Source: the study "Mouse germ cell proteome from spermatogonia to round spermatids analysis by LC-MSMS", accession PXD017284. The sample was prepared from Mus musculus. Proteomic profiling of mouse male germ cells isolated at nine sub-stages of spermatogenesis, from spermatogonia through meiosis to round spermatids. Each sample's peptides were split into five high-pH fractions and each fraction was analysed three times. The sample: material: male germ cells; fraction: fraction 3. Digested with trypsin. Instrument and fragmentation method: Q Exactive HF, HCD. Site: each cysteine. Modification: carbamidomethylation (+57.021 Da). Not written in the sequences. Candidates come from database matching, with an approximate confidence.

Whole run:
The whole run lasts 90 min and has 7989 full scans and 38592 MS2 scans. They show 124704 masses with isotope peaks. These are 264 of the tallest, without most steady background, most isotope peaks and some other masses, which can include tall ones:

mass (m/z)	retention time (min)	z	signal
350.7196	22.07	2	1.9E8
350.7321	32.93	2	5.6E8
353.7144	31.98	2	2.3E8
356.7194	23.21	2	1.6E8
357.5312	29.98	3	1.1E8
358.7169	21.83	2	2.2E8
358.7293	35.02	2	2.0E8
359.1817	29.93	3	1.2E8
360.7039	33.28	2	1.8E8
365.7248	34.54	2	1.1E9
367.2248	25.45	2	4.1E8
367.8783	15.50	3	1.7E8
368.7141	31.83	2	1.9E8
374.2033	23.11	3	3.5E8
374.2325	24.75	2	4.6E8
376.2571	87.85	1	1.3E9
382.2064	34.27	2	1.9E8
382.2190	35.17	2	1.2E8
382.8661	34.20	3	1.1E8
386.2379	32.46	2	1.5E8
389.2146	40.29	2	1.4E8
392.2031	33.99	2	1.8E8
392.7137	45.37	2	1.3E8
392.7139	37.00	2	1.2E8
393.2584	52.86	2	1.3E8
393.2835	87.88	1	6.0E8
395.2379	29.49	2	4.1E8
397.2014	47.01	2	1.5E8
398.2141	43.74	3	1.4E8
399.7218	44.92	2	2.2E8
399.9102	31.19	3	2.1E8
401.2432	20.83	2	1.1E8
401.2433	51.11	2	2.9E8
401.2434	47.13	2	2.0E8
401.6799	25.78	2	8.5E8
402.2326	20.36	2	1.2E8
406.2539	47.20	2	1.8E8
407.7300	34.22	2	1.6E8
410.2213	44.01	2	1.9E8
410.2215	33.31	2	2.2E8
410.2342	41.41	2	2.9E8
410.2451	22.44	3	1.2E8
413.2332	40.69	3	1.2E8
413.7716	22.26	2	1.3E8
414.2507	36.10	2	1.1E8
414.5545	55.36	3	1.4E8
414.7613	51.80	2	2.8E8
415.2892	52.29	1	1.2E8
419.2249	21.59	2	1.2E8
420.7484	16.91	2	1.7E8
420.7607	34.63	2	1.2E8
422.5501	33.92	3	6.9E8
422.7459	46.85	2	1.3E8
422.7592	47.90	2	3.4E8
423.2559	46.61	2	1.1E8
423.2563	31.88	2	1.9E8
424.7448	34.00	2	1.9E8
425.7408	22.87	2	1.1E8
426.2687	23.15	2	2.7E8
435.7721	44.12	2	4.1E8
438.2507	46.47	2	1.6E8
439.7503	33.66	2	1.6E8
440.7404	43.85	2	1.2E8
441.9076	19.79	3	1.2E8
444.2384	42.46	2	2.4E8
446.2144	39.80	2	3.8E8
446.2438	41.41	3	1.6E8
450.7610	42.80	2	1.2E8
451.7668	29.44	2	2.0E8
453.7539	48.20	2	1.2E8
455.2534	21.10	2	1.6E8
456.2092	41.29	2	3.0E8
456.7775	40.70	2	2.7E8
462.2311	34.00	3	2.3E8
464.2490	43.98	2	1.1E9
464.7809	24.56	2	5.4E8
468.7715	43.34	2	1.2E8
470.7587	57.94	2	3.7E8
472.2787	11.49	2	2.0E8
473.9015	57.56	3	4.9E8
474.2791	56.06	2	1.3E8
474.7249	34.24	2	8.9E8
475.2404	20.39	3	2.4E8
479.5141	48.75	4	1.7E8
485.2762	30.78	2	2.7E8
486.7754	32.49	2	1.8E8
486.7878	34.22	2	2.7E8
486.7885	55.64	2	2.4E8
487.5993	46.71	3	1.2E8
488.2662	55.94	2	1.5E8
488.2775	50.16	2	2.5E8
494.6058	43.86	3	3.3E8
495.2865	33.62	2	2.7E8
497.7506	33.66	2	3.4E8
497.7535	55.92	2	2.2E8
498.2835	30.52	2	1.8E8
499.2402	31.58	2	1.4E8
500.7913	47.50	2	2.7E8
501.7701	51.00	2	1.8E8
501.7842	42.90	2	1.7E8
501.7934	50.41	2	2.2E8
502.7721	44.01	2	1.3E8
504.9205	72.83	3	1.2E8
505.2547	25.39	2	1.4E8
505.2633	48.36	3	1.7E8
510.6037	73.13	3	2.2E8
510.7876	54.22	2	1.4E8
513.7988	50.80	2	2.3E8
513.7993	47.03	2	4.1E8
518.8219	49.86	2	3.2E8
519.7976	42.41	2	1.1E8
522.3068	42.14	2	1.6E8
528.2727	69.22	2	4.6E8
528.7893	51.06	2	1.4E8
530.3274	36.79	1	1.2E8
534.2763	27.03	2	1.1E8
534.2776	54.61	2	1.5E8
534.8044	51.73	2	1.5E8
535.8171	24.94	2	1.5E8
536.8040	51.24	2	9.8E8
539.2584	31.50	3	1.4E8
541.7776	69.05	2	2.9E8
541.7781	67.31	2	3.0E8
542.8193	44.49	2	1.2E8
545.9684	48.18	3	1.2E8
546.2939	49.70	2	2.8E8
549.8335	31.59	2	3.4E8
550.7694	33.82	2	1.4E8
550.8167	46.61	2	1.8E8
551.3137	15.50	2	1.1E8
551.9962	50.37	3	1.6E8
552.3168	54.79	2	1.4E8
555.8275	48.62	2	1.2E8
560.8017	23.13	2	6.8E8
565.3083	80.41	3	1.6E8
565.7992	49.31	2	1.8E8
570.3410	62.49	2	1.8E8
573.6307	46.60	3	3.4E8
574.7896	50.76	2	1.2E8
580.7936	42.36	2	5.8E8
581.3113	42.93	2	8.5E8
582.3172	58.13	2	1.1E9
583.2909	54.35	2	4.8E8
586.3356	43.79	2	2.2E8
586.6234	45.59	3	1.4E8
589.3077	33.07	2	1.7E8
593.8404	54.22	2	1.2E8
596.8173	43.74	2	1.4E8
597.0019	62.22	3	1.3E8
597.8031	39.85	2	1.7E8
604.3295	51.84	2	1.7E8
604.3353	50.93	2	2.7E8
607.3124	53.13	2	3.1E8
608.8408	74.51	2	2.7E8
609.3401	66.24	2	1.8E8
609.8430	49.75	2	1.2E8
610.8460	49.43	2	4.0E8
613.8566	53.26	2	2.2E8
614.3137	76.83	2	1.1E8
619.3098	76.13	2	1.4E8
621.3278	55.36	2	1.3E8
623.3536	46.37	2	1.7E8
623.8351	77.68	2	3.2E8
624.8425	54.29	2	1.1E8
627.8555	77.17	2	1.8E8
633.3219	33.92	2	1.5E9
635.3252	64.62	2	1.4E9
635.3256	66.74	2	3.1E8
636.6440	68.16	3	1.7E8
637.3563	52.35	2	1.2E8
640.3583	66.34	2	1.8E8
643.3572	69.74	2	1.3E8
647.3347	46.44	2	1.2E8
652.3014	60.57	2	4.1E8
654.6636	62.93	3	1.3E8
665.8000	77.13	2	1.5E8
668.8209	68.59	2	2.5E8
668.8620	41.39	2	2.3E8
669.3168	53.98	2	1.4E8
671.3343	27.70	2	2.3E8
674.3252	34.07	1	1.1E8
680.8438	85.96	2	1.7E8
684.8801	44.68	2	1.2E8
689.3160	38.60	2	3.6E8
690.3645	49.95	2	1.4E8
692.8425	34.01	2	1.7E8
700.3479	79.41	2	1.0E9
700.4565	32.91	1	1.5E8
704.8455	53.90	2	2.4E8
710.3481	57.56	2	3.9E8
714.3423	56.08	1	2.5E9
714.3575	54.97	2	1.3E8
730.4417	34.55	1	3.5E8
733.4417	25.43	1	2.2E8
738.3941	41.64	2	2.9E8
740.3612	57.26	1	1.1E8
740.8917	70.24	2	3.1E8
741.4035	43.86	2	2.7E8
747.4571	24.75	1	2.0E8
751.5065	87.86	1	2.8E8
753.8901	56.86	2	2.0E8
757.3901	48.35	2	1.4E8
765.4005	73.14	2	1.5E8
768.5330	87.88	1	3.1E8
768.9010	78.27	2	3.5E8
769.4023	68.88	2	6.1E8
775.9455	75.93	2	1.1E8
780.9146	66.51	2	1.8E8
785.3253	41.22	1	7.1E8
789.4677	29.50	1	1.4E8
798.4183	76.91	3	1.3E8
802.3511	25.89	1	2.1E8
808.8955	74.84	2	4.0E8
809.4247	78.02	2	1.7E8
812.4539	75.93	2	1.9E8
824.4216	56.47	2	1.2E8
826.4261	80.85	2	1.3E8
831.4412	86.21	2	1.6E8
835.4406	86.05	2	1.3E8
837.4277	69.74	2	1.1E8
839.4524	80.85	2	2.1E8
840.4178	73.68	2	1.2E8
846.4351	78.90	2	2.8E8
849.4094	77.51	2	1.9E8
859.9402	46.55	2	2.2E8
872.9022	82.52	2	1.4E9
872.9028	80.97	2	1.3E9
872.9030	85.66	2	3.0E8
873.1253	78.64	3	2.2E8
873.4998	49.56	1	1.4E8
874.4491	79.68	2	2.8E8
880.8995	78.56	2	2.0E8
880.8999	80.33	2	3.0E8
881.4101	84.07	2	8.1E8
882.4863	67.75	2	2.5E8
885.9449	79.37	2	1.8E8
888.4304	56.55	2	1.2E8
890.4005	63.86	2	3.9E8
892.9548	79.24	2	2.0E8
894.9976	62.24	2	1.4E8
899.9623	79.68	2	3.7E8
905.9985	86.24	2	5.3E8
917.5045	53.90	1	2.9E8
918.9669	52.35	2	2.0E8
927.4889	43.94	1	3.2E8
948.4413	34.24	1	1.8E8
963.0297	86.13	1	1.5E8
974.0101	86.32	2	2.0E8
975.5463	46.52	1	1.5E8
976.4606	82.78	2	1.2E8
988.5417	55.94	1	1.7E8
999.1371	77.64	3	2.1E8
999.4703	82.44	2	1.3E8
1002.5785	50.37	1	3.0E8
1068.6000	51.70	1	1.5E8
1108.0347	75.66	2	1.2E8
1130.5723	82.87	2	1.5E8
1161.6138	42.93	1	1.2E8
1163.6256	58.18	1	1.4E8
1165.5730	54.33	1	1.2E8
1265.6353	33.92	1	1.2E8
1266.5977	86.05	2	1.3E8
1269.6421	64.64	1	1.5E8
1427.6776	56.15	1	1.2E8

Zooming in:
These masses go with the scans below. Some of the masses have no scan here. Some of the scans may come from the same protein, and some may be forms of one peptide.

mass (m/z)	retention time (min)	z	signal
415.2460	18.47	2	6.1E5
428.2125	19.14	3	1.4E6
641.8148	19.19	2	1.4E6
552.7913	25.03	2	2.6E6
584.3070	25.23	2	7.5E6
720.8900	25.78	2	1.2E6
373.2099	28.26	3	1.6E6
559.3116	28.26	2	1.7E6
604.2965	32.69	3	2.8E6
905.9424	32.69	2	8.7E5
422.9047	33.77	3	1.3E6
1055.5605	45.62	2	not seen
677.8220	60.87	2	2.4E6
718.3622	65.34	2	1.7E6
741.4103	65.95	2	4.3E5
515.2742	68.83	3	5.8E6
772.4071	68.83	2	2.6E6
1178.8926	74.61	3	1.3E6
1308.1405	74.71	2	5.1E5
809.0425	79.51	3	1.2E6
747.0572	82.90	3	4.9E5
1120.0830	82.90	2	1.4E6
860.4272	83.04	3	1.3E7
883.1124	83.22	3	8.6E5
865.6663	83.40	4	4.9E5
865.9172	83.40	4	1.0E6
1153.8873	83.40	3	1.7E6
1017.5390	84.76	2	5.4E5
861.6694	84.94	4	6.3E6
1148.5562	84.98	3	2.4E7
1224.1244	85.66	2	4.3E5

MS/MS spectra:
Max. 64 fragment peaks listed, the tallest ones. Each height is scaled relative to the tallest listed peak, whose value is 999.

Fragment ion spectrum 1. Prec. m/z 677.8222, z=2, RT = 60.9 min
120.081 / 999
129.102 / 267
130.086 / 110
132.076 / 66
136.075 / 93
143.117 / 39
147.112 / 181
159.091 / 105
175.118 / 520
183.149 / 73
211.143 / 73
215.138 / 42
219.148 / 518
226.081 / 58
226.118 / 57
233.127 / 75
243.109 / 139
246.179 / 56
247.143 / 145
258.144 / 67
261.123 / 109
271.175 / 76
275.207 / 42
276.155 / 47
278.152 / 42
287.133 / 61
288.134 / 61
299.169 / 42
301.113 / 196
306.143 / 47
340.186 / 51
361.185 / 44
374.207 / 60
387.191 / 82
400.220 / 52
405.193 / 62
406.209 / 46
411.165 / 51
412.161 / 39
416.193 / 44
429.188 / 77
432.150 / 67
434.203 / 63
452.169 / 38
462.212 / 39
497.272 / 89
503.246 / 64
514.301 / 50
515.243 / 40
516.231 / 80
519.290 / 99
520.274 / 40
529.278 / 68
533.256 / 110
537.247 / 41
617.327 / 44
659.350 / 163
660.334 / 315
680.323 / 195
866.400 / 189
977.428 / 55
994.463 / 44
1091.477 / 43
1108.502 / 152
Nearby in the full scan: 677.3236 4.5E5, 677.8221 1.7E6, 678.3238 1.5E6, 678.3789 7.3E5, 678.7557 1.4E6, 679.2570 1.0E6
Rank 1: FVNQWFQEEK [firm, 99%]
From: NEDD4-binding protein 2-like 2 (N4bp2l2, Q8JZS6)
Peak labels: 120.081 immonium F; 129.102 y1-H2O; 130.086 y1-NH3; 147.112 y1; 159.091 immonium W; 219.148 a2; 243.109 int. NQ; 247.143 b2; 258.144 y2-H2O; 276.155 y2; 361.185 b3; 387.191 y3-H2O; 405.193 y3; 429.188 int. NQW; 462.212 int. QWF; 515.243 y4-H2O; 516.231 y4-NH3; 533.256 y4; 680.323 y5; 866.400 y6; 977.428 y7-NH3; 994.463 y7; 1091.477 y8-NH3; 1108.502 y8

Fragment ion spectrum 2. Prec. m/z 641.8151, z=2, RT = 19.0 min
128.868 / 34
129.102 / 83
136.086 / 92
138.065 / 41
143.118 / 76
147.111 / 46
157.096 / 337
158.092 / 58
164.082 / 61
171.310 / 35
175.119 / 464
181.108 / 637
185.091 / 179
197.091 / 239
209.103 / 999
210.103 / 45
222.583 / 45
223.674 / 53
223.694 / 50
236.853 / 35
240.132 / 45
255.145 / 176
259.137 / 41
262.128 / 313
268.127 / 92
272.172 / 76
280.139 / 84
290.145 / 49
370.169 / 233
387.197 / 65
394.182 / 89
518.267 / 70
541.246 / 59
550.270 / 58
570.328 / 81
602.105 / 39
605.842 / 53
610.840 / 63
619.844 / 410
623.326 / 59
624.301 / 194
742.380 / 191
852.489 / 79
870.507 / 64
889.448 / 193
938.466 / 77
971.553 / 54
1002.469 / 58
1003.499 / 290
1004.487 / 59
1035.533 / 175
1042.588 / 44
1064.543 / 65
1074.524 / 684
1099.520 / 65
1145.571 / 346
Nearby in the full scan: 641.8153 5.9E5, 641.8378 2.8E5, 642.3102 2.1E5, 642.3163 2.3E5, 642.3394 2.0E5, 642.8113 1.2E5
Rank 1: HAANFTPSGQPR [firm, 99%]
From: WD repeat-containing protein 74 (Wdr74, Q8VCG3)
Peak labels: 157.096 int. PS-CO; 158.092 y1-NH3; 175.119 y1; 181.108 a2; 185.091 int. PS; 209.103 b2; 255.145 y2-NH3; 262.128 b3-H2O; 272.172 y2; 280.139 b3; 370.169 int. PSGQ; 394.182 b4; 541.246 b5; 623.326 y6-H2O; 742.380 y7; 889.448 y8; 1003.499 y9; 1074.524 y10; 1145.571 y11

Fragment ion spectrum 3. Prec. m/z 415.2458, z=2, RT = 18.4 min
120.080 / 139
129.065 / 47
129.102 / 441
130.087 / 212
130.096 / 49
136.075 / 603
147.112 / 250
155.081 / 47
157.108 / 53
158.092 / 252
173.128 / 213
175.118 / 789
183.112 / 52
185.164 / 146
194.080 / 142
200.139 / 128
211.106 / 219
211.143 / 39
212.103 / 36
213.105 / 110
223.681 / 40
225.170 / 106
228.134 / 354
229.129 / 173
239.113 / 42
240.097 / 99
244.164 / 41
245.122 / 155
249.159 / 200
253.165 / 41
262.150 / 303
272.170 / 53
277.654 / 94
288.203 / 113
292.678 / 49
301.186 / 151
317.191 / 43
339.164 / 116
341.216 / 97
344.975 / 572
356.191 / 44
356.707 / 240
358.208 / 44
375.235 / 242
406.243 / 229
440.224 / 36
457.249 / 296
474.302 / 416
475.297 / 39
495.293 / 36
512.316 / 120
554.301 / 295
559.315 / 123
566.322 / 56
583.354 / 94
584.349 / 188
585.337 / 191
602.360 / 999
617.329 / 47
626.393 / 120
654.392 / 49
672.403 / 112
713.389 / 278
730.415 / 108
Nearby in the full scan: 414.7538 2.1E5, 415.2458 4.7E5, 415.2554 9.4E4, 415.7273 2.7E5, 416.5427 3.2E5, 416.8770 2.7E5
Rank 1: VQQVISR [firm, 99%]
From: Uncharacterized protein C5orf47 homolog (Q24JP4)
Peak labels: 157.108 y1-H2O; 158.092 y1-NH3; 175.118 y1; 200.139 a2; 211.106 b2-NH3; 228.134 b2; 245.122 y2-NH3; 262.150 y2; 292.678 y5-H2O++; 339.164 b3-NH3; 341.216 int. QVI; 356.191 b3; 356.707 y6-H2O++; 358.208 y3-NH3; 375.235 y3; 406.243 prec-H2O++; 474.302 y4; 584.349 y5-H2O; 585.337 y5-NH3; 602.360 y5; 713.389 y6-NH3; 730.415 y6

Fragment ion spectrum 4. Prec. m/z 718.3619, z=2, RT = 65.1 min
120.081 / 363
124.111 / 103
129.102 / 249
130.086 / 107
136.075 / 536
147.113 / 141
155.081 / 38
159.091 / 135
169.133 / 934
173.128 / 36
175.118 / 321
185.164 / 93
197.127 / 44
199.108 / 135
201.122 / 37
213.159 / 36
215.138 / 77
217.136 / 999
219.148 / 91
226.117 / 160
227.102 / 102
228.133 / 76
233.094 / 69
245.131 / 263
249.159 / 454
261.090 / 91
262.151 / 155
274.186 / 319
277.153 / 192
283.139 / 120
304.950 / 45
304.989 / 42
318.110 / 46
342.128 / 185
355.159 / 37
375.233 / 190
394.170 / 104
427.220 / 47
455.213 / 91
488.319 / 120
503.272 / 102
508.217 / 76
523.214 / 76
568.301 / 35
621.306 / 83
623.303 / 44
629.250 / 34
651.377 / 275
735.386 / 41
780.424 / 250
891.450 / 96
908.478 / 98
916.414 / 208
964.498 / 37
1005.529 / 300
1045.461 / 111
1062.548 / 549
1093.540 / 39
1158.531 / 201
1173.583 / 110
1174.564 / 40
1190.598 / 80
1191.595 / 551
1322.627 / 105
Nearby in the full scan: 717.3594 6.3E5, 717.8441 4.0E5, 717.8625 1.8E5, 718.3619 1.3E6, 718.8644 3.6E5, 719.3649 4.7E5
Rank 1: IMEGPQEYLLSR [firm, 99%]
From: DNA-directed RNA polymerase I subunit RPA34 (Polr1g, Q76KJ5)
Peak labels: 136.075 immonium Y; 155.081 int. GP; 173.128 int. LS-CO; 175.118 y1; 201.122 int. LS; 217.136 a2; 226.117 int. PQ; 233.094 int. ME-CO; 245.131 b2; 249.159 int. YL-CO; 261.090 int. ME; 262.151 y2; 277.153 int. YL; 283.139 int. GPQ; 318.110 int. MEG; 355.159 int. PQE; 375.233 y3; 488.319 y4; 503.272 y8++; 651.377 y5; 780.424 y6; 891.450 y7-NH3; 908.478 y7; 1005.529 y8; 1062.548 y9; 1173.583 y10-H2O; 1174.564 b10; 1191.595 y10; 1322.627 y11

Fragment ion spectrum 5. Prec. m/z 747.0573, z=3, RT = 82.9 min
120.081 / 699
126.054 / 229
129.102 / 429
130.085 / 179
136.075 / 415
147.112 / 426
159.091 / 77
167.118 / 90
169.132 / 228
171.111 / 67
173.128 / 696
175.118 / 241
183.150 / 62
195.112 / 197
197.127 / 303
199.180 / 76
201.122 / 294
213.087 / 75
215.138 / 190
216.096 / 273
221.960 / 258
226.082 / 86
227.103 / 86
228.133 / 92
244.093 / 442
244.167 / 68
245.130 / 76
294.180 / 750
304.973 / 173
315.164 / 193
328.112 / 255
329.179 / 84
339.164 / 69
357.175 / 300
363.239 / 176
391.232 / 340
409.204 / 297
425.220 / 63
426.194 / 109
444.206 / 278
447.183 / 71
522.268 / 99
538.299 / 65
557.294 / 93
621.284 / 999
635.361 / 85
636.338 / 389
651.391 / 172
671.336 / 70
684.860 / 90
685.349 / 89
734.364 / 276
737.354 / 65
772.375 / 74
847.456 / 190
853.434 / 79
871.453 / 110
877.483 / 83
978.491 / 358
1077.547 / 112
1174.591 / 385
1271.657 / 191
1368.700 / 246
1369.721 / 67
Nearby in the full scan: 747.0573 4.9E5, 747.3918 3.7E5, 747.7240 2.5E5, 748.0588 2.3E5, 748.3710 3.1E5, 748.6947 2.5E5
Rank 1: NELTVQVSSLHAALEQERSK [good, 90%]
From: G kinase-anchoring protein 1 (Gkap1, Q9JMB0)
Peak labels: 129.102 y1-H2O; 130.085 y1-NH3; 147.112 y1; 216.096 a2; 226.082 b2-H2O; 244.093 b2; 329.179 a3; 339.164 b3-H2O; 357.175 b3; 557.294 b5; 684.860 y12++; 685.349 b6; 853.434 b8-H2O; 871.453 b8; 1368.700 y12

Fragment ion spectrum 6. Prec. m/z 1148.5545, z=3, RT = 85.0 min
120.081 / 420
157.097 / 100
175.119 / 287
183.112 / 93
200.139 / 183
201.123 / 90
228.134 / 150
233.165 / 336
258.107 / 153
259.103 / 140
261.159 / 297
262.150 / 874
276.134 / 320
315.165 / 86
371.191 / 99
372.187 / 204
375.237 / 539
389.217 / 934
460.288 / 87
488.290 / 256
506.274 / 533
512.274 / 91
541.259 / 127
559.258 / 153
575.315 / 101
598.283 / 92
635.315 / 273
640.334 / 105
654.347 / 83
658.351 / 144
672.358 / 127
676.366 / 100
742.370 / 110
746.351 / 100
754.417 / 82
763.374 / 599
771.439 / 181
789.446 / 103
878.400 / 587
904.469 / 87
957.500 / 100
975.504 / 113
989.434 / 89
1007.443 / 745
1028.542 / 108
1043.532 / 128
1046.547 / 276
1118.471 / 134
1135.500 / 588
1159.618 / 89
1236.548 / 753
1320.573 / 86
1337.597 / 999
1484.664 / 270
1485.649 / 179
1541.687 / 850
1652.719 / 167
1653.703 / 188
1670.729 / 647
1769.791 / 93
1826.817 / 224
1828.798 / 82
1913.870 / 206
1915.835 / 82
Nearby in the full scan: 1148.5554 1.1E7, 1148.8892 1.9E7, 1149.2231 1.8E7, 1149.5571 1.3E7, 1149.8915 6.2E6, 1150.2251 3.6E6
Rank 1: LFQVSTLDAALSGNLSGVEGFTTQEDQEMLSR [firm, 99%]
From: DNA replication licensing factor MCM5 (Mcm5, P49718)
Peak labels: 120.081 immonium F; 157.097 int. GV; 175.119 y1; 183.112 int. LS-H2O; 200.139 int. QV-CO; 201.123 int. LS; 228.134 int. QV; 233.165 a2; 258.107 int. QE; 259.103 int. SGN; 261.159 b2; 262.150 y2; 276.134 int. FQ; 315.165 int. QVS; 371.191 int. LDAA; 372.187 b3-NH3; 375.237 y3; 389.217 b3; 460.288 a4; 488.290 b4; 506.274 y4; 575.315 b5; 635.315 y5; 658.351 b6-H2O; 676.366 b6; 746.351 y6-NH3; 763.374 y6; 771.439 b7-H2O; 789.446 b7; 878.400 y7; 904.469 b8; 957.500 b9-H2O; 975.504 b9; 989.434 y8-H2O; 1007.443 y8; 1028.542 b10-H2O; 1046.547 b10; 1118.471 y9-NH3; 1135.500 y9; 1236.548 y10; 1320.573 y11-NH3; 1337.597 y11; 1484.664 y12; 1541.687 y13; 1652.719 y14-H2O; 1653.703 y14-NH3; 1670.729 y14; 1769.791 y15; 1826.817 y16

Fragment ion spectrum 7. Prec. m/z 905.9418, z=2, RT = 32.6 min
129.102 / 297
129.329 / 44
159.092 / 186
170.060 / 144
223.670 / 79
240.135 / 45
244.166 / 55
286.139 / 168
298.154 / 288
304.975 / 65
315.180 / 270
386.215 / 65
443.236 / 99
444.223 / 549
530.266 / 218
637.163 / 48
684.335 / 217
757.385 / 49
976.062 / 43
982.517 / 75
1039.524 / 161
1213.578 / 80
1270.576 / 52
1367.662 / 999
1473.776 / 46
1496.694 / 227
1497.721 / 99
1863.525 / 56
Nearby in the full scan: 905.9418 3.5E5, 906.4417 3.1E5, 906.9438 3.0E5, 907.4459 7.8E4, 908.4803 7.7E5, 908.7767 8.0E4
Rank 1: WKEPGSSGPQNLSGPGGR [firm, 99%]
From: Nonsense-mediated mRNA decay factor SMG9 (Smg9, Q9DB90)
Peak labels: 159.092 immonium W; 298.154 b2-NH3; 315.180 b2; 386.215 y4; 443.236 y5; 444.223 b3; 530.266 y6; 684.335 y15++; 757.385 y8; 1039.524 y11; 1213.578 y13; 1367.662 y15; 1496.694 y16

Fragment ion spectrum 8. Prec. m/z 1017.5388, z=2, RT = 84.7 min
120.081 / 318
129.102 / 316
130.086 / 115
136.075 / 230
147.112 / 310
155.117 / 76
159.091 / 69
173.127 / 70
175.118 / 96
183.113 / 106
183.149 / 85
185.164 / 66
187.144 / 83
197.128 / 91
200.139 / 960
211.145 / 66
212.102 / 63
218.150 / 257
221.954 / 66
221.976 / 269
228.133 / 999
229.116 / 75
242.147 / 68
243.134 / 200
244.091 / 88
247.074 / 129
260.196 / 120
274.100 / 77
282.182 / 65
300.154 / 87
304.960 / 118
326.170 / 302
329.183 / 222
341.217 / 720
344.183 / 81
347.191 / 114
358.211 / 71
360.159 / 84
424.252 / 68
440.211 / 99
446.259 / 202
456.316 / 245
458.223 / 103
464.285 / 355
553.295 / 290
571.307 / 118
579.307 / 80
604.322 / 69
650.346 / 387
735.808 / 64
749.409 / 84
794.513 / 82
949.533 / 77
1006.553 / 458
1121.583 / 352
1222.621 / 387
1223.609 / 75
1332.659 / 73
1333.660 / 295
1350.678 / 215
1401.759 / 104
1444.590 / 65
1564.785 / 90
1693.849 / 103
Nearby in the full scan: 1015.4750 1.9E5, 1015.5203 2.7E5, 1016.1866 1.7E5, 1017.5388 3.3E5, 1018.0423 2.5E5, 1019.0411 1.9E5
Rank 1: no confident match

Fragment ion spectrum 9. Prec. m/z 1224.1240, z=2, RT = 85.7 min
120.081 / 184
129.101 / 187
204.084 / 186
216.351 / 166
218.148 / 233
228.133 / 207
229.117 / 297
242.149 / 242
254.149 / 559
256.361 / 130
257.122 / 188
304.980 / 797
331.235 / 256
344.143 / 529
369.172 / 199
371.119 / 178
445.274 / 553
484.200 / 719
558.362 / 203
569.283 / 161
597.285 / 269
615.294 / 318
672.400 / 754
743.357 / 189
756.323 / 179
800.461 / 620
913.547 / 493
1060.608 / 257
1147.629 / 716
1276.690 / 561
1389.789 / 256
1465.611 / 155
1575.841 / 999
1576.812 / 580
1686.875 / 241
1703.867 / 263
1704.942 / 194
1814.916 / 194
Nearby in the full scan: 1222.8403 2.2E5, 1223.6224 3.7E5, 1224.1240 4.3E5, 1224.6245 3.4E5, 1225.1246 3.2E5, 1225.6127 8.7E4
Rank 1: GTIDDLQQGELESFIQNLNLAK picked at isotope +1 [firm, 99%]
From: CCAAT/enhancer-binding protein zeta (Cebpz, P53569)
Peak labels: 120.081 immonium F; 129.101 y1-H2O; 218.148 y2; 228.133 int. NL; 229.117 int. ID; 242.149 int. LQ; 254.149 b3-H2O; 257.122 int. QQ; 331.235 y3; 344.143 int. IDD; 369.172 b4-H2O; 445.274 y4; 484.200 b5-H2O; 558.362 y5; 597.285 b6-H2O; 615.294 b6; 672.400 y6; 743.357 b7; 800.461 y7; 913.547 y8; 1060.608 y9; 1147.629 y10; 1276.690 y11; 1389.789 y12; 1575.841 y14; 1686.875 y15-NH3; 1703.867 y15; 1814.916 y16-NH3

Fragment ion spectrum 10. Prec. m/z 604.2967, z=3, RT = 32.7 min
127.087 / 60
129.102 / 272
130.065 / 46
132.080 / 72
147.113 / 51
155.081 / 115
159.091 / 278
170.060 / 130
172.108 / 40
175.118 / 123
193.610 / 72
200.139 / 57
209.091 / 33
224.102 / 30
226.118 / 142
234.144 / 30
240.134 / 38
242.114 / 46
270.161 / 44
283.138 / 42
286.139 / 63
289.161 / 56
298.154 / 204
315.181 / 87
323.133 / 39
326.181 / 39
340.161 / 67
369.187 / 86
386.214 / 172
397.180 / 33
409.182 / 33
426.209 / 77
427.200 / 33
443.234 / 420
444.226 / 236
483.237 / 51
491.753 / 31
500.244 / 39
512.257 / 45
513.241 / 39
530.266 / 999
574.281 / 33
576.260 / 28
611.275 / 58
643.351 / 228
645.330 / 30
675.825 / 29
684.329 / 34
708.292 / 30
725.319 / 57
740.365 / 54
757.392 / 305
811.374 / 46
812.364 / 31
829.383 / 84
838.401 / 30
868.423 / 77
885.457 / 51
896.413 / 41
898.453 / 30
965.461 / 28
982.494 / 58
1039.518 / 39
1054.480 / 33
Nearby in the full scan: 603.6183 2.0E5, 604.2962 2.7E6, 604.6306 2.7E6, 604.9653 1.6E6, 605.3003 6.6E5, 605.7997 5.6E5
The same neutral mass as scan 7, in a different charge state and at about the same time. The peaks in common include that scan's b2, b3, y4, y5, y6, y8, y11 and y15++.
Rank 1: WKEPGSSGPQNLSGPGGR [firm, 99%]
From: Nonsense-mediated mRNA decay factor SMG9 (Smg9, Q9DB90)
Peak labels: 127.087 int. PG-CO; 155.081 int. PG; 159.091 immonium W; 175.118 y1; 193.610 y4++; 224.102 int. PGS-H2O; 226.118 int. PQ; 242.114 int. PGS; 283.138 int. GPQ; 289.161 y3; 298.154 b2-NH3; 315.181 b2; 340.161 int. PQN; 369.187 y4-NH3; 386.214 y4; 397.180 int. GPQN; 426.209 b3-H2O; 427.200 b3-NH3; 443.234 y5; 444.226 b3; 483.237 y10-NH3++; 491.753 y10++; 512.257 y6-H2O; 513.241 y6-NH3; 530.266 y6; 576.260 b11-NH3++; 643.351 y7; 675.825 b13-H2O++; 684.329 y15++; 740.365 y8-NH3; 757.392 y8; 811.374 b8-H2O; 829.383 b8; 868.423 y9-NH3; 885.457 y9; 1039.518 y11

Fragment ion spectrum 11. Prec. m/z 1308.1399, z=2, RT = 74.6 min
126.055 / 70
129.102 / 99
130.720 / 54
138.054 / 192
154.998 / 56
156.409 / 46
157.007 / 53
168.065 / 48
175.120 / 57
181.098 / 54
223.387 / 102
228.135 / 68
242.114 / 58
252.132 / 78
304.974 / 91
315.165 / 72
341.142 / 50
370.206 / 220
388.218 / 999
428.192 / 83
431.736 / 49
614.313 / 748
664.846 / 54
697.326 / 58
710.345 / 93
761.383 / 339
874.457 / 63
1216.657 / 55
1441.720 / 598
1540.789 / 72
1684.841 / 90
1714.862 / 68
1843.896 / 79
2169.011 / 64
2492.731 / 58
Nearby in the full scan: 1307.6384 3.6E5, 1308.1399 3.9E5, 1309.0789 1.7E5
Rank 1: AVGSMPTAGSAGSVPENLNLFPEPGSK picked at isotope +1 [good, 90%]
From: Stromal membrane-associated protein 2 (Smap2, Q7TN29)
Peak labels: 129.102 y1-H2O; 228.135 b3; 242.114 int. PGS; 315.165 b4; 341.142 int. PEN; 370.206 y4-H2O; 388.218 y4; 428.192 b5-H2O; 614.313 y6; 697.326 b8-H2O; 761.383 y7; 874.457 y8; 1441.720 y13; 1540.789 y14; 1684.841 y16

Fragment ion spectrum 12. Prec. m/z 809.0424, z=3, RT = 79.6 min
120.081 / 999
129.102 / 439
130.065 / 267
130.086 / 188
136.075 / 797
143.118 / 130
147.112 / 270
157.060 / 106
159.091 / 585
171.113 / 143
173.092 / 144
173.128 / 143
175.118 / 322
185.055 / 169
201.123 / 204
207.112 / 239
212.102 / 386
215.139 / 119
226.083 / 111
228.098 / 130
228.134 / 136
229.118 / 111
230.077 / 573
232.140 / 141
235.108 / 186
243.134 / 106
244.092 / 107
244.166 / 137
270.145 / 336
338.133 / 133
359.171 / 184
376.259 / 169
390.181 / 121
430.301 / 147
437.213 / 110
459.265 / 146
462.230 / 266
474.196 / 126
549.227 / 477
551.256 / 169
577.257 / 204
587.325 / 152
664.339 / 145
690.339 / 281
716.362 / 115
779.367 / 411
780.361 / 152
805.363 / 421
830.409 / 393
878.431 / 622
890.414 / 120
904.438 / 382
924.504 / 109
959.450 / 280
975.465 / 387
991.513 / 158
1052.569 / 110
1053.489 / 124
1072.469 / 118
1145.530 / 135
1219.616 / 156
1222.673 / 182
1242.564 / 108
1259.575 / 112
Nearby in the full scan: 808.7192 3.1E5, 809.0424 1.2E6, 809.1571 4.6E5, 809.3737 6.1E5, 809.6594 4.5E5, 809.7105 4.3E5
Rank 1: SDKLWEMYINWENEQGNLR [firm, 99%]
From: Pre-mRNA-processing factor 39 (Prpf39, Q8K2Z2)
Peak labels: 136.075 immonium Y; 159.091 immonium W; 175.118 y1; 185.055 b2-H2O; 459.265 y4; 587.325 y5; 716.362 y6; 830.409 y7; 890.414 b7; 959.450 y8; 1145.530 y9; 1259.575 y10

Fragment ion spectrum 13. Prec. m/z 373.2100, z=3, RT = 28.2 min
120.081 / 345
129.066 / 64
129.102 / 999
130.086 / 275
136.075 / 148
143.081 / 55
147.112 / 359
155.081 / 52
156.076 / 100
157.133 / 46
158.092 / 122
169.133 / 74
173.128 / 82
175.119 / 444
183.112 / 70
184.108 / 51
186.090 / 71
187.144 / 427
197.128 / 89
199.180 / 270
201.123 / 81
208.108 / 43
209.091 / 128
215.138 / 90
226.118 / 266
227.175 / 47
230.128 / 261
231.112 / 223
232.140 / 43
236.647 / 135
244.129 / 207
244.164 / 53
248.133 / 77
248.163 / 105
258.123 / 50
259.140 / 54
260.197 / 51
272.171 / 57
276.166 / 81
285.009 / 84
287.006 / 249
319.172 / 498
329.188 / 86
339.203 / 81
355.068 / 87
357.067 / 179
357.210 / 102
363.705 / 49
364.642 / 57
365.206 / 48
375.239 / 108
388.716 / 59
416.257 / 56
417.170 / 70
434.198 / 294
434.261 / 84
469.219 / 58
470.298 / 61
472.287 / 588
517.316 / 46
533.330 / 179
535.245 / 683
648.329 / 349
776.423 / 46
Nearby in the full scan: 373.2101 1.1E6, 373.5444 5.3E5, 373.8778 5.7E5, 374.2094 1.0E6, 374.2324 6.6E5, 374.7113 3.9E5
Rank 1: LLDKITN(+0.98)GSR [firm, 99%]
From: RNA 3'-terminal phosphate cyclase-like protein (Rcl1, Q9JJT0)
Peak labels: 158.092 y1-NH3; 175.119 y1; 199.180 a2; 209.091 y4-NH3++; 227.175 b2; 319.172 y3; 357.210 int. LDK; 388.716 y7++; 417.170 y4-NH3; 434.198 y4; 470.298 b4; 535.245 y5; 648.329 y6; 776.423 y7

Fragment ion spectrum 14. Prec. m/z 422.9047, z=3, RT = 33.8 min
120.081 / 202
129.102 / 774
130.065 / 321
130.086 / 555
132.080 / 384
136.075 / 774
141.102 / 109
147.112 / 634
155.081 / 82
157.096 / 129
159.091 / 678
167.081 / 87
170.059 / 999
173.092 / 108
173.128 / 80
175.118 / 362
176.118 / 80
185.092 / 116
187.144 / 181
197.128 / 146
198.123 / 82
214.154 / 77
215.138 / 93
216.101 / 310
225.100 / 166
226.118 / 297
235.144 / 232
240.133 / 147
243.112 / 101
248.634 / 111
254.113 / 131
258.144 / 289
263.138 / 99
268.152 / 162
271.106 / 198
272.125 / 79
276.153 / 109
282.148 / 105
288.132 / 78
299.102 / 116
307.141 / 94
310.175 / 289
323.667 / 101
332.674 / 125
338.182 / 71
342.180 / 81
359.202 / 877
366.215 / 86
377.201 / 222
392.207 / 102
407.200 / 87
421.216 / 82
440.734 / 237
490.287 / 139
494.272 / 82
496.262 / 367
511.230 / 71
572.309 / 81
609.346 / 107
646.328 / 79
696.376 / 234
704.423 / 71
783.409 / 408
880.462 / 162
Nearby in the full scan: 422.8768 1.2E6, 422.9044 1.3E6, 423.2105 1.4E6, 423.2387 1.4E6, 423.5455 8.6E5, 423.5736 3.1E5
Rank 1: PQLSHTILTEK [firm, 99%]
From: Nonsense-mediated mRNA decay factor SMG9 (Smg9, Q9DB90)
Peak labels: 129.102 y1-H2O; 130.086 y1-NH3; 147.112 y1; 198.123 a2; 226.118 b2; 258.144 y2-H2O; 276.153 y2; 282.148 b5++; 310.175 y8+++; 323.667 b6-H2O++; 332.674 b6++; 377.201 y3; 490.287 y4; 646.328 b6-H2O; 704.423 y6

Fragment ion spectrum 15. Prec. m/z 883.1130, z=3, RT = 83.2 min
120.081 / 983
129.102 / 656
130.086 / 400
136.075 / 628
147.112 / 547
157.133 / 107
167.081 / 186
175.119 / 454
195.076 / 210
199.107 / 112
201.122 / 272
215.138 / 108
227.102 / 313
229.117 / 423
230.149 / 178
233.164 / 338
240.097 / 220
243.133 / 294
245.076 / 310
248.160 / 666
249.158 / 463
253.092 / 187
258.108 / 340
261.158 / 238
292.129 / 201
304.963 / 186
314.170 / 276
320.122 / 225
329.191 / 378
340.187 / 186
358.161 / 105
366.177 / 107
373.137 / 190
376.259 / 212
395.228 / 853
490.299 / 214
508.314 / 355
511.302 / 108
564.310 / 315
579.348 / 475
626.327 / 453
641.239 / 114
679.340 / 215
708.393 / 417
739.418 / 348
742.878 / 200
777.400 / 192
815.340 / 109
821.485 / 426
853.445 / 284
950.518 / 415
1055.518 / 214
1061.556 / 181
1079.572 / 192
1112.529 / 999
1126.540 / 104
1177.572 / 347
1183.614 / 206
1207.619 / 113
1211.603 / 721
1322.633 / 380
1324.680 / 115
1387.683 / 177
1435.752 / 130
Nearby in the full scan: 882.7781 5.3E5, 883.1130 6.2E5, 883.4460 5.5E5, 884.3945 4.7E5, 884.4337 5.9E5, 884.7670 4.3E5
Rank 1: KPKPM(+15.99)LETEVLDSEEGGLATIFEP picked at isotope +1 [speculative, 30%]; LTCAPAPSGSLRIMEGPQEYLLSR picked at isotope +1 [speculative, 15%]; none of these [tentative, 55%]
Peak labels for the first candidate: 120.081 immonium F; 227.102 y2-H2O; 742.878 b13++

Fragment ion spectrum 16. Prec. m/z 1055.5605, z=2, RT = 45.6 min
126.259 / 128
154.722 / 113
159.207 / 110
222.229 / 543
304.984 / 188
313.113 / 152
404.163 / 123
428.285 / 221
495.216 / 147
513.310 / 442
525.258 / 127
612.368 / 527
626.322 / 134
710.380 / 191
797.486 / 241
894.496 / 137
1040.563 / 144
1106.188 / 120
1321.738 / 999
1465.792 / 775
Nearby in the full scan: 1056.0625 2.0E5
Rank 1: LGGSESIGSPALQDGKPSPLAK picked at isotope +1 [good, 90%]
From: NEDD4-binding protein 2-like 2 (N4bp2l2, Q8JZS6)
Peak labels: 428.285 y4; 612.368 y6; 797.486 y8; 894.496 y9-H2O; 1040.563 y10; 1321.738 y13; 1465.792 y15

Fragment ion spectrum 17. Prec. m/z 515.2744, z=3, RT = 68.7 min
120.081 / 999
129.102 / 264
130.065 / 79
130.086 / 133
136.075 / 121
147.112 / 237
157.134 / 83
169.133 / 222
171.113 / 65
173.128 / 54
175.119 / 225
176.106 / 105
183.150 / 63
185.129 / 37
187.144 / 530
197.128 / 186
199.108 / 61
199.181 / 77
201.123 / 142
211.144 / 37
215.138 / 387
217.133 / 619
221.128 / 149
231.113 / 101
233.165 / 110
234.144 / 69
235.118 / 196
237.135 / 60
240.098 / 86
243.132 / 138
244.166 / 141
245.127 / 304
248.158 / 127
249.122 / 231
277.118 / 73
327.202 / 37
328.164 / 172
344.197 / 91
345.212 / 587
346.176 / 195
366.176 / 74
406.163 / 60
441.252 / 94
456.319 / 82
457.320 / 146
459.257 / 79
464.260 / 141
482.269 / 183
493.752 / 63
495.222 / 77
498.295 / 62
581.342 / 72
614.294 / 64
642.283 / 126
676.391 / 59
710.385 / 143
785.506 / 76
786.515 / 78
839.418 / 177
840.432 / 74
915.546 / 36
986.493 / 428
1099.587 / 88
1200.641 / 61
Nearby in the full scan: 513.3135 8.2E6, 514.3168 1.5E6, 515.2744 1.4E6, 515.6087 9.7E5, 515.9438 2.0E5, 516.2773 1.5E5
Rank 1: VPFTIFEEVHPTK [firm, 99%]
From: Separin (Espl1, P60330)
Peak labels: 120.081 immonium F; 129.102 y1-H2O; 130.086 y1-NH3; 147.112 y1; 169.133 a2; 197.128 b2; 248.158 y2; 327.202 y3-H2O; 328.164 int. PFT-H2O; 344.197 b3; 345.212 y3; 346.176 int. PFT; 366.176 int. EVH; 406.163 int. FEE; 459.257 int. PFTI; 464.260 y4-H2O; 482.269 y4; 493.752 y8++; 495.222 int. EEVH; 581.342 y5; 710.385 y6; 839.418 y7; 986.493 y8; 1099.587 y9; 1200.641 y10

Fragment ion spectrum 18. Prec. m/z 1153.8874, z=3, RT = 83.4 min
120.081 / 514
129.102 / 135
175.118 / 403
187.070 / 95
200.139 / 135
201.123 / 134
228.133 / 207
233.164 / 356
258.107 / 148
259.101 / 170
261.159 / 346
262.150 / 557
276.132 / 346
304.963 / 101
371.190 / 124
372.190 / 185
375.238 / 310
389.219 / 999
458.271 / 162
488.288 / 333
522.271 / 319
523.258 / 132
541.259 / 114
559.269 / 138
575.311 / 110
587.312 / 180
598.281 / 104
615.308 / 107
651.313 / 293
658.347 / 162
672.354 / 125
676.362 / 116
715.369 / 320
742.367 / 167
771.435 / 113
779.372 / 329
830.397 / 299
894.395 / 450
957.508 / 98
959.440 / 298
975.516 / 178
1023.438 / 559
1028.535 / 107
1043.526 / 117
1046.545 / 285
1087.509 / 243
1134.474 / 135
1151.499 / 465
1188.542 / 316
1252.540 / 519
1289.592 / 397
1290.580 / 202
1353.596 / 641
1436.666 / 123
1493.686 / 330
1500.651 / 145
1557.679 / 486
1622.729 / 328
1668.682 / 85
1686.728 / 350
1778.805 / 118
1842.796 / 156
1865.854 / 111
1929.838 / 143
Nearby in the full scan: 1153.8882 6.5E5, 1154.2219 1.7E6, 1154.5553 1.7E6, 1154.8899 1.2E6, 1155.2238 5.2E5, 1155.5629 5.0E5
Relative to scan 6, the neutral mass is about 16.00 Da heavier. The peaks in common include scan 6's b4, b5, b6, b9, b10, y1, y2 and y3. Shifted by that mass: scan 6's y4 to 522.271, y5 to 651.313, y6 to 779.372, y7 to 894.395, y8 to 1023.438.
Rank 1: LFQVSTLDAALSGNLSGVEGFTTQEDQEM(+15.99)LSR [firm, 99%]
From: DNA replication licensing factor MCM5 (Mcm5, P49718)
Peak labels: 120.081 immonium F; 175.118 y1; 187.070 int. DA; 200.139 int. QV-CO; 201.123 int. LS; 228.133 int. QV; 233.164 a2; 258.107 int. QE; 259.101 int. SGN; 261.159 b2; 262.150 y2; 276.132 int. FQ; 371.190 int. LDAA; 372.190 b3-NH3; 375.238 y3; 389.219 b3; 458.271 y4-CH4SO; 488.288 b4; 522.271 y4; 575.311 b5; 587.312 y5-CH4SO; 651.313 y5; 658.347 b6-H2O; 676.362 b6; 715.369 y6-CH4SO; 771.435 b7-H2O; 779.372 y6; 830.397 y7-CH4SO; 894.395 y7; 957.508 b9-H2O; 959.440 y8-CH4SO; 975.516 b9; 1023.438 y8; 1028.535 b10-H2O; 1046.545 b10; 1134.474 y9-NH3; 1151.499 y9; 1188.542 y10-CH4SO; 1252.540 y10; 1289.592 y11-CH4SO; 1353.596 y11; 1436.666 y12-CH4SO; 1493.686 y13-CH4SO; 1500.651 y12; 1557.679 y13; 1622.729 y14-CH4SO; 1686.728 y14; 1778.805 y16-CH4SO; 1842.796 y16; 1865.854 y17-CH4SO; 1929.838 y17

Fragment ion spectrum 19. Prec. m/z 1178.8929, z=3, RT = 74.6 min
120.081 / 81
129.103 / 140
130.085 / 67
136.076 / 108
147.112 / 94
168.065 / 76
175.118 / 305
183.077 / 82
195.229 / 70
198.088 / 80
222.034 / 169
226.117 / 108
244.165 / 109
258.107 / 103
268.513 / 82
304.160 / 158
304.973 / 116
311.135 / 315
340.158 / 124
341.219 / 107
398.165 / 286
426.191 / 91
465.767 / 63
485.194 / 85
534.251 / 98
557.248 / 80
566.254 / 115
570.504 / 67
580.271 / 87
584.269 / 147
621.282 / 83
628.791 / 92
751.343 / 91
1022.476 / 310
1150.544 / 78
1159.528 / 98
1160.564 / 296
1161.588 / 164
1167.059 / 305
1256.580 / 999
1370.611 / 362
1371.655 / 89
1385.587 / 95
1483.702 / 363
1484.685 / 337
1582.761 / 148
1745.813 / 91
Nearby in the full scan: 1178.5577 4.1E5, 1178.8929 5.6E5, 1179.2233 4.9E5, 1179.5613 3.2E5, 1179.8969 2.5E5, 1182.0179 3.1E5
Rank 1: EAGASSVLSQGVDPQNTFYVLNPHSNLSSTEER picked at isotope +1 [good, 90%]
From: Separin (Espl1, P60330)
Peak labels: 120.081 immonium F; 136.076 immonium Y; 175.118 y1; 183.077 b2-H2O; 226.117 int. PQ; 258.107 b3; 304.160 y2; 311.135 b4-H2O; 340.158 int. PQN; 398.165 b5-H2O; 485.194 b6-H2O; 534.251 y4; 580.271 y10++; 584.269 b7-H2O; 621.282 y5; 628.791 y11++; 1022.476 y9; 1159.528 y10; 1167.059 y20++; 1256.580 y11; 1370.611 y12; 1483.702 y13; 1582.761 y14; 1745.813 y15

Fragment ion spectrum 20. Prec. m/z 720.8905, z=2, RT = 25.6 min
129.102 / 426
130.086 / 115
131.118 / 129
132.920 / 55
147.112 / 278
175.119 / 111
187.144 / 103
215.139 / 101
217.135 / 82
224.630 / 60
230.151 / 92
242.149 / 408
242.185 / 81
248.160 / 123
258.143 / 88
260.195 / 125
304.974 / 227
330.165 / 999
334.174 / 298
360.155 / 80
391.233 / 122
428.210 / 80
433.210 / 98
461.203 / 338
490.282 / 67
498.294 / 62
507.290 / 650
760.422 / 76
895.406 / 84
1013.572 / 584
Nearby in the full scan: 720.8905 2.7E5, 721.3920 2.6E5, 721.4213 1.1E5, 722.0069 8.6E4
Rank 1: LQADPRPGTLSGTK [good, 90%]
From: Octanoyl-[acyl-carrier-protein]:protein N-octanoyltransferase LIPT2, mitochondrial (Lipt2, Q9D009)
Peak labels: 129.102 y1-H2O; 130.086 y1-NH3; 147.112 y1; 187.144 int. TL-CO; 215.139 int. TL; 230.151 y2-H2O; 242.149 b2; 248.160 y2; 258.143 int. LSG; 428.210 b4; 507.290 y10++; 760.422 y8; 1013.572 y10

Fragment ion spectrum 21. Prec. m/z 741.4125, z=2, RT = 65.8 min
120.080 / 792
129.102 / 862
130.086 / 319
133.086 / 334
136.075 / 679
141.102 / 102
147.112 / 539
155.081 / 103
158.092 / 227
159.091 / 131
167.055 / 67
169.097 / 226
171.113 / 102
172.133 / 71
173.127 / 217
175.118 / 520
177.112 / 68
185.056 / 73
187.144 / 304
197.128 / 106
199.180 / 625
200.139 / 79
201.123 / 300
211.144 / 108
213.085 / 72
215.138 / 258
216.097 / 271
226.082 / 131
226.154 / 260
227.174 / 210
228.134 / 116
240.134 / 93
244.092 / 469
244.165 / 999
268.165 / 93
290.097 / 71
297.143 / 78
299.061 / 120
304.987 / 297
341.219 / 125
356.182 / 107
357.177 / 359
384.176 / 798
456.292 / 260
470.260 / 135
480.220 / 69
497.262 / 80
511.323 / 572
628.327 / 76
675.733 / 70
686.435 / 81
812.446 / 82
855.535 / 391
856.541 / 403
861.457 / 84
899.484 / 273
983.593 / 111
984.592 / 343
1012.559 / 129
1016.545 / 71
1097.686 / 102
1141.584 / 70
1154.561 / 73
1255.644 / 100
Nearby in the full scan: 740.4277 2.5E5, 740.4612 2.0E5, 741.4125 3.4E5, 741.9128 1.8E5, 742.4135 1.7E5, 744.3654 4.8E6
Rank 1: ILNELSSDVPGIPK [firm, 99%]
From: cAMP-responsive element modulator (Crem, P27699)
Peak labels: 129.102 y1-H2O; 130.086 y1-NH3; 147.112 y1; 199.180 a2; 226.154 y2-H2O; 227.174 b2; 244.165 y2; 268.165 int. PGI; 290.097 int. SSD; 341.219 b3; 357.177 int. LNE; 470.260 b4; 511.323 y5; 628.327 y12++; 812.446 y8; 899.484 y9; 1012.559 y10; 1255.644 y12

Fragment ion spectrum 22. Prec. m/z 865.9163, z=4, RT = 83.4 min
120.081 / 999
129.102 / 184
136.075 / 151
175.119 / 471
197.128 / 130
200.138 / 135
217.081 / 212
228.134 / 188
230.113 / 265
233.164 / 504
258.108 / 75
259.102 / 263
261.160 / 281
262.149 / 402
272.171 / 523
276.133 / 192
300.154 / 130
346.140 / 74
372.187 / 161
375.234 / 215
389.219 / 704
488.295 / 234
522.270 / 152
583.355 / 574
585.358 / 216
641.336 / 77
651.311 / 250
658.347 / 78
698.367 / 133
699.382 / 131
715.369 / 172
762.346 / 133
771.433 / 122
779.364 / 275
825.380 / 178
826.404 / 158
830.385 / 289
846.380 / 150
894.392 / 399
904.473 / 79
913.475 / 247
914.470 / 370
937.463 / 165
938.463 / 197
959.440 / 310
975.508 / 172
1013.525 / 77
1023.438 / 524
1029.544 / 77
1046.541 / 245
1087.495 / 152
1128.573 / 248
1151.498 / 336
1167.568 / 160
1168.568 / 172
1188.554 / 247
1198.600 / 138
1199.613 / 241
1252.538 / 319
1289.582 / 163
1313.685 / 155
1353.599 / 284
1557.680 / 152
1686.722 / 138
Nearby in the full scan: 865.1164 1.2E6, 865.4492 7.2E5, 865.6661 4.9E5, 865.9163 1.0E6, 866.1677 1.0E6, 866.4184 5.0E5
Rank 1: LFQVSTLDAALSGNLSGVEGFTTQEDQEM(+15.99)LSR picked at isotope +1 [firm, 98%]
From: DNA replication licensing factor MCM5 (Mcm5, P49718)
Peak labels: 120.081 immonium F; 175.119 y1; 200.138 int. QV-CO; 228.134 int. QV; 230.113 int. TQ; 233.164 a2; 258.108 int. QE; 259.102 int. SGN; 261.160 b2; 262.149 y2; 276.133 int. FQ; 300.154 int. LDA; 372.187 b3-NH3; 375.234 y3; 389.219 b3; 522.270 y4; 651.311 y5; 658.347 b6-H2O; 715.369 y6-CH4SO; 762.346 y6-NH3; 771.433 b7-H2O; 779.364 y6; 894.392 y7; 904.473 b8; 959.440 y8-CH4SO; 975.508 b9; 1023.438 y8; 1046.541 b10; 1087.495 y9-CH4SO; 1151.498 y9; 1252.538 y10; 1353.599 y11; 1557.680 y13; 1686.722 y14

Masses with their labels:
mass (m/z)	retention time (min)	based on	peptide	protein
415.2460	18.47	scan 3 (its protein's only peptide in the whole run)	VQQVISR	Uncharacterized protein C5orf47 homolog (Q24JP4) (rests on one peptide)
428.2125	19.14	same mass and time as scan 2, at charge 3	HAANFTPSGQPR	Wdr74
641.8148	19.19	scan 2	HAANFTPSGQPR	Wdr74
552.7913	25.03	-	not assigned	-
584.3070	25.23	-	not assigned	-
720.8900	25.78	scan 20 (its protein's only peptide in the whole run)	LQADPRPGTLSGTK	Lipt2 (rests on one peptide)
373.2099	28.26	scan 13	LLDKITN(+0.98)GSR	Rcl1
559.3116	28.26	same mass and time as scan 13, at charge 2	LLDKITN(+0.98)GSR	Rcl1
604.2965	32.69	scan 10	WKEPGSSGPQNLSGPGGR	Smg9
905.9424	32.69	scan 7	WKEPGSSGPQNLSGPGGR	Smg9
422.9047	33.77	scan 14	PQLSHTILTEK	Smg9
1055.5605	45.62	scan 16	LGGSESIGSPALQDGKPSPLAK picked at isotope +1	N4bp2l2
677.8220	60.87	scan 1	FVNQWFQEEK	N4bp2l2
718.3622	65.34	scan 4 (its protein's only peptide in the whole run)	IMEGPQEYLLSR	Polr1g (rests on one peptide)
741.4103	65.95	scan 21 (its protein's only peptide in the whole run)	ILNELSSDVPGIPK	Crem (rests on one peptide)
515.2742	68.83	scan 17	VPFTIFEEVHPTK	Espl1
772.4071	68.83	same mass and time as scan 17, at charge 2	VPFTIFEEVHPTK	Espl1
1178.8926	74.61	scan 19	EAGASSVLSQGVDPQNTFYVLNPHSNLSSTEER picked at isotope +1	Espl1
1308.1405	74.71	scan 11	AVGSMPTAGSAGSVPENLNLFPEPGSK picked at isotope +1	Smap2
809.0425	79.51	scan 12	SDKLWEMYINWENEQGNLR	Prpf39
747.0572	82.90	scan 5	NELTVQVSSLHAALEQERSK	Gkap1
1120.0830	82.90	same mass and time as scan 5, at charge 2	NELTVQVSSLHAALEQERSK	Gkap1
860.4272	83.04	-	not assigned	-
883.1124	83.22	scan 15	KPKPM(+15.99)LETEVLDSEEGGLATIFEP picked at isotope +1 (only a guess)	-
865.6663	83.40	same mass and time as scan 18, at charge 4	LFQVSTLDAALSGNLSGVEGFTTQEDQEM(+15.99)LSR	Mcm5
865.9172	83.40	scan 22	LFQVSTLDAALSGNLSGVEGFTTQEDQEM(+15.99)LSR picked at isotope +1	Mcm5
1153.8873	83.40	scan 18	LFQVSTLDAALSGNLSGVEGFTTQEDQEM(+15.99)LSR	Mcm5
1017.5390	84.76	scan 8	not assigned	-
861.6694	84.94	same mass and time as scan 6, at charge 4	LFQVSTLDAALSGNLSGVEGFTTQEDQEMLSR	Mcm5
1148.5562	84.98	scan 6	LFQVSTLDAALSGNLSGVEGFTTQEDQEMLSR	Mcm5
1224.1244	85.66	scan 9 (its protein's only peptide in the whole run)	GTIDDLQQGELESFIQNLNLAK picked at isotope +1	Cebpz (rests on one peptide)

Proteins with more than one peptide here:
- Scans 1 and 16: 2 peptides of NEDD4-binding protein 2-like 2 (N4bp2l2, Q8JZS6). These scans cover residues 90-111 and 379-388 of its 575 residues.
- Scans 7, 10 and 14: 2 peptides of Nonsense-mediated mRNA decay factor SMG9 (Smg9, Q9DB90). These scans cover residues 20-37 and 483-493 of its 520 residues.
- Scans 17 and 19: 2 peptides of Separin (Espl1, P60330). These scans cover residues 1355-1367 and 1928-1960 of its 2118 residues.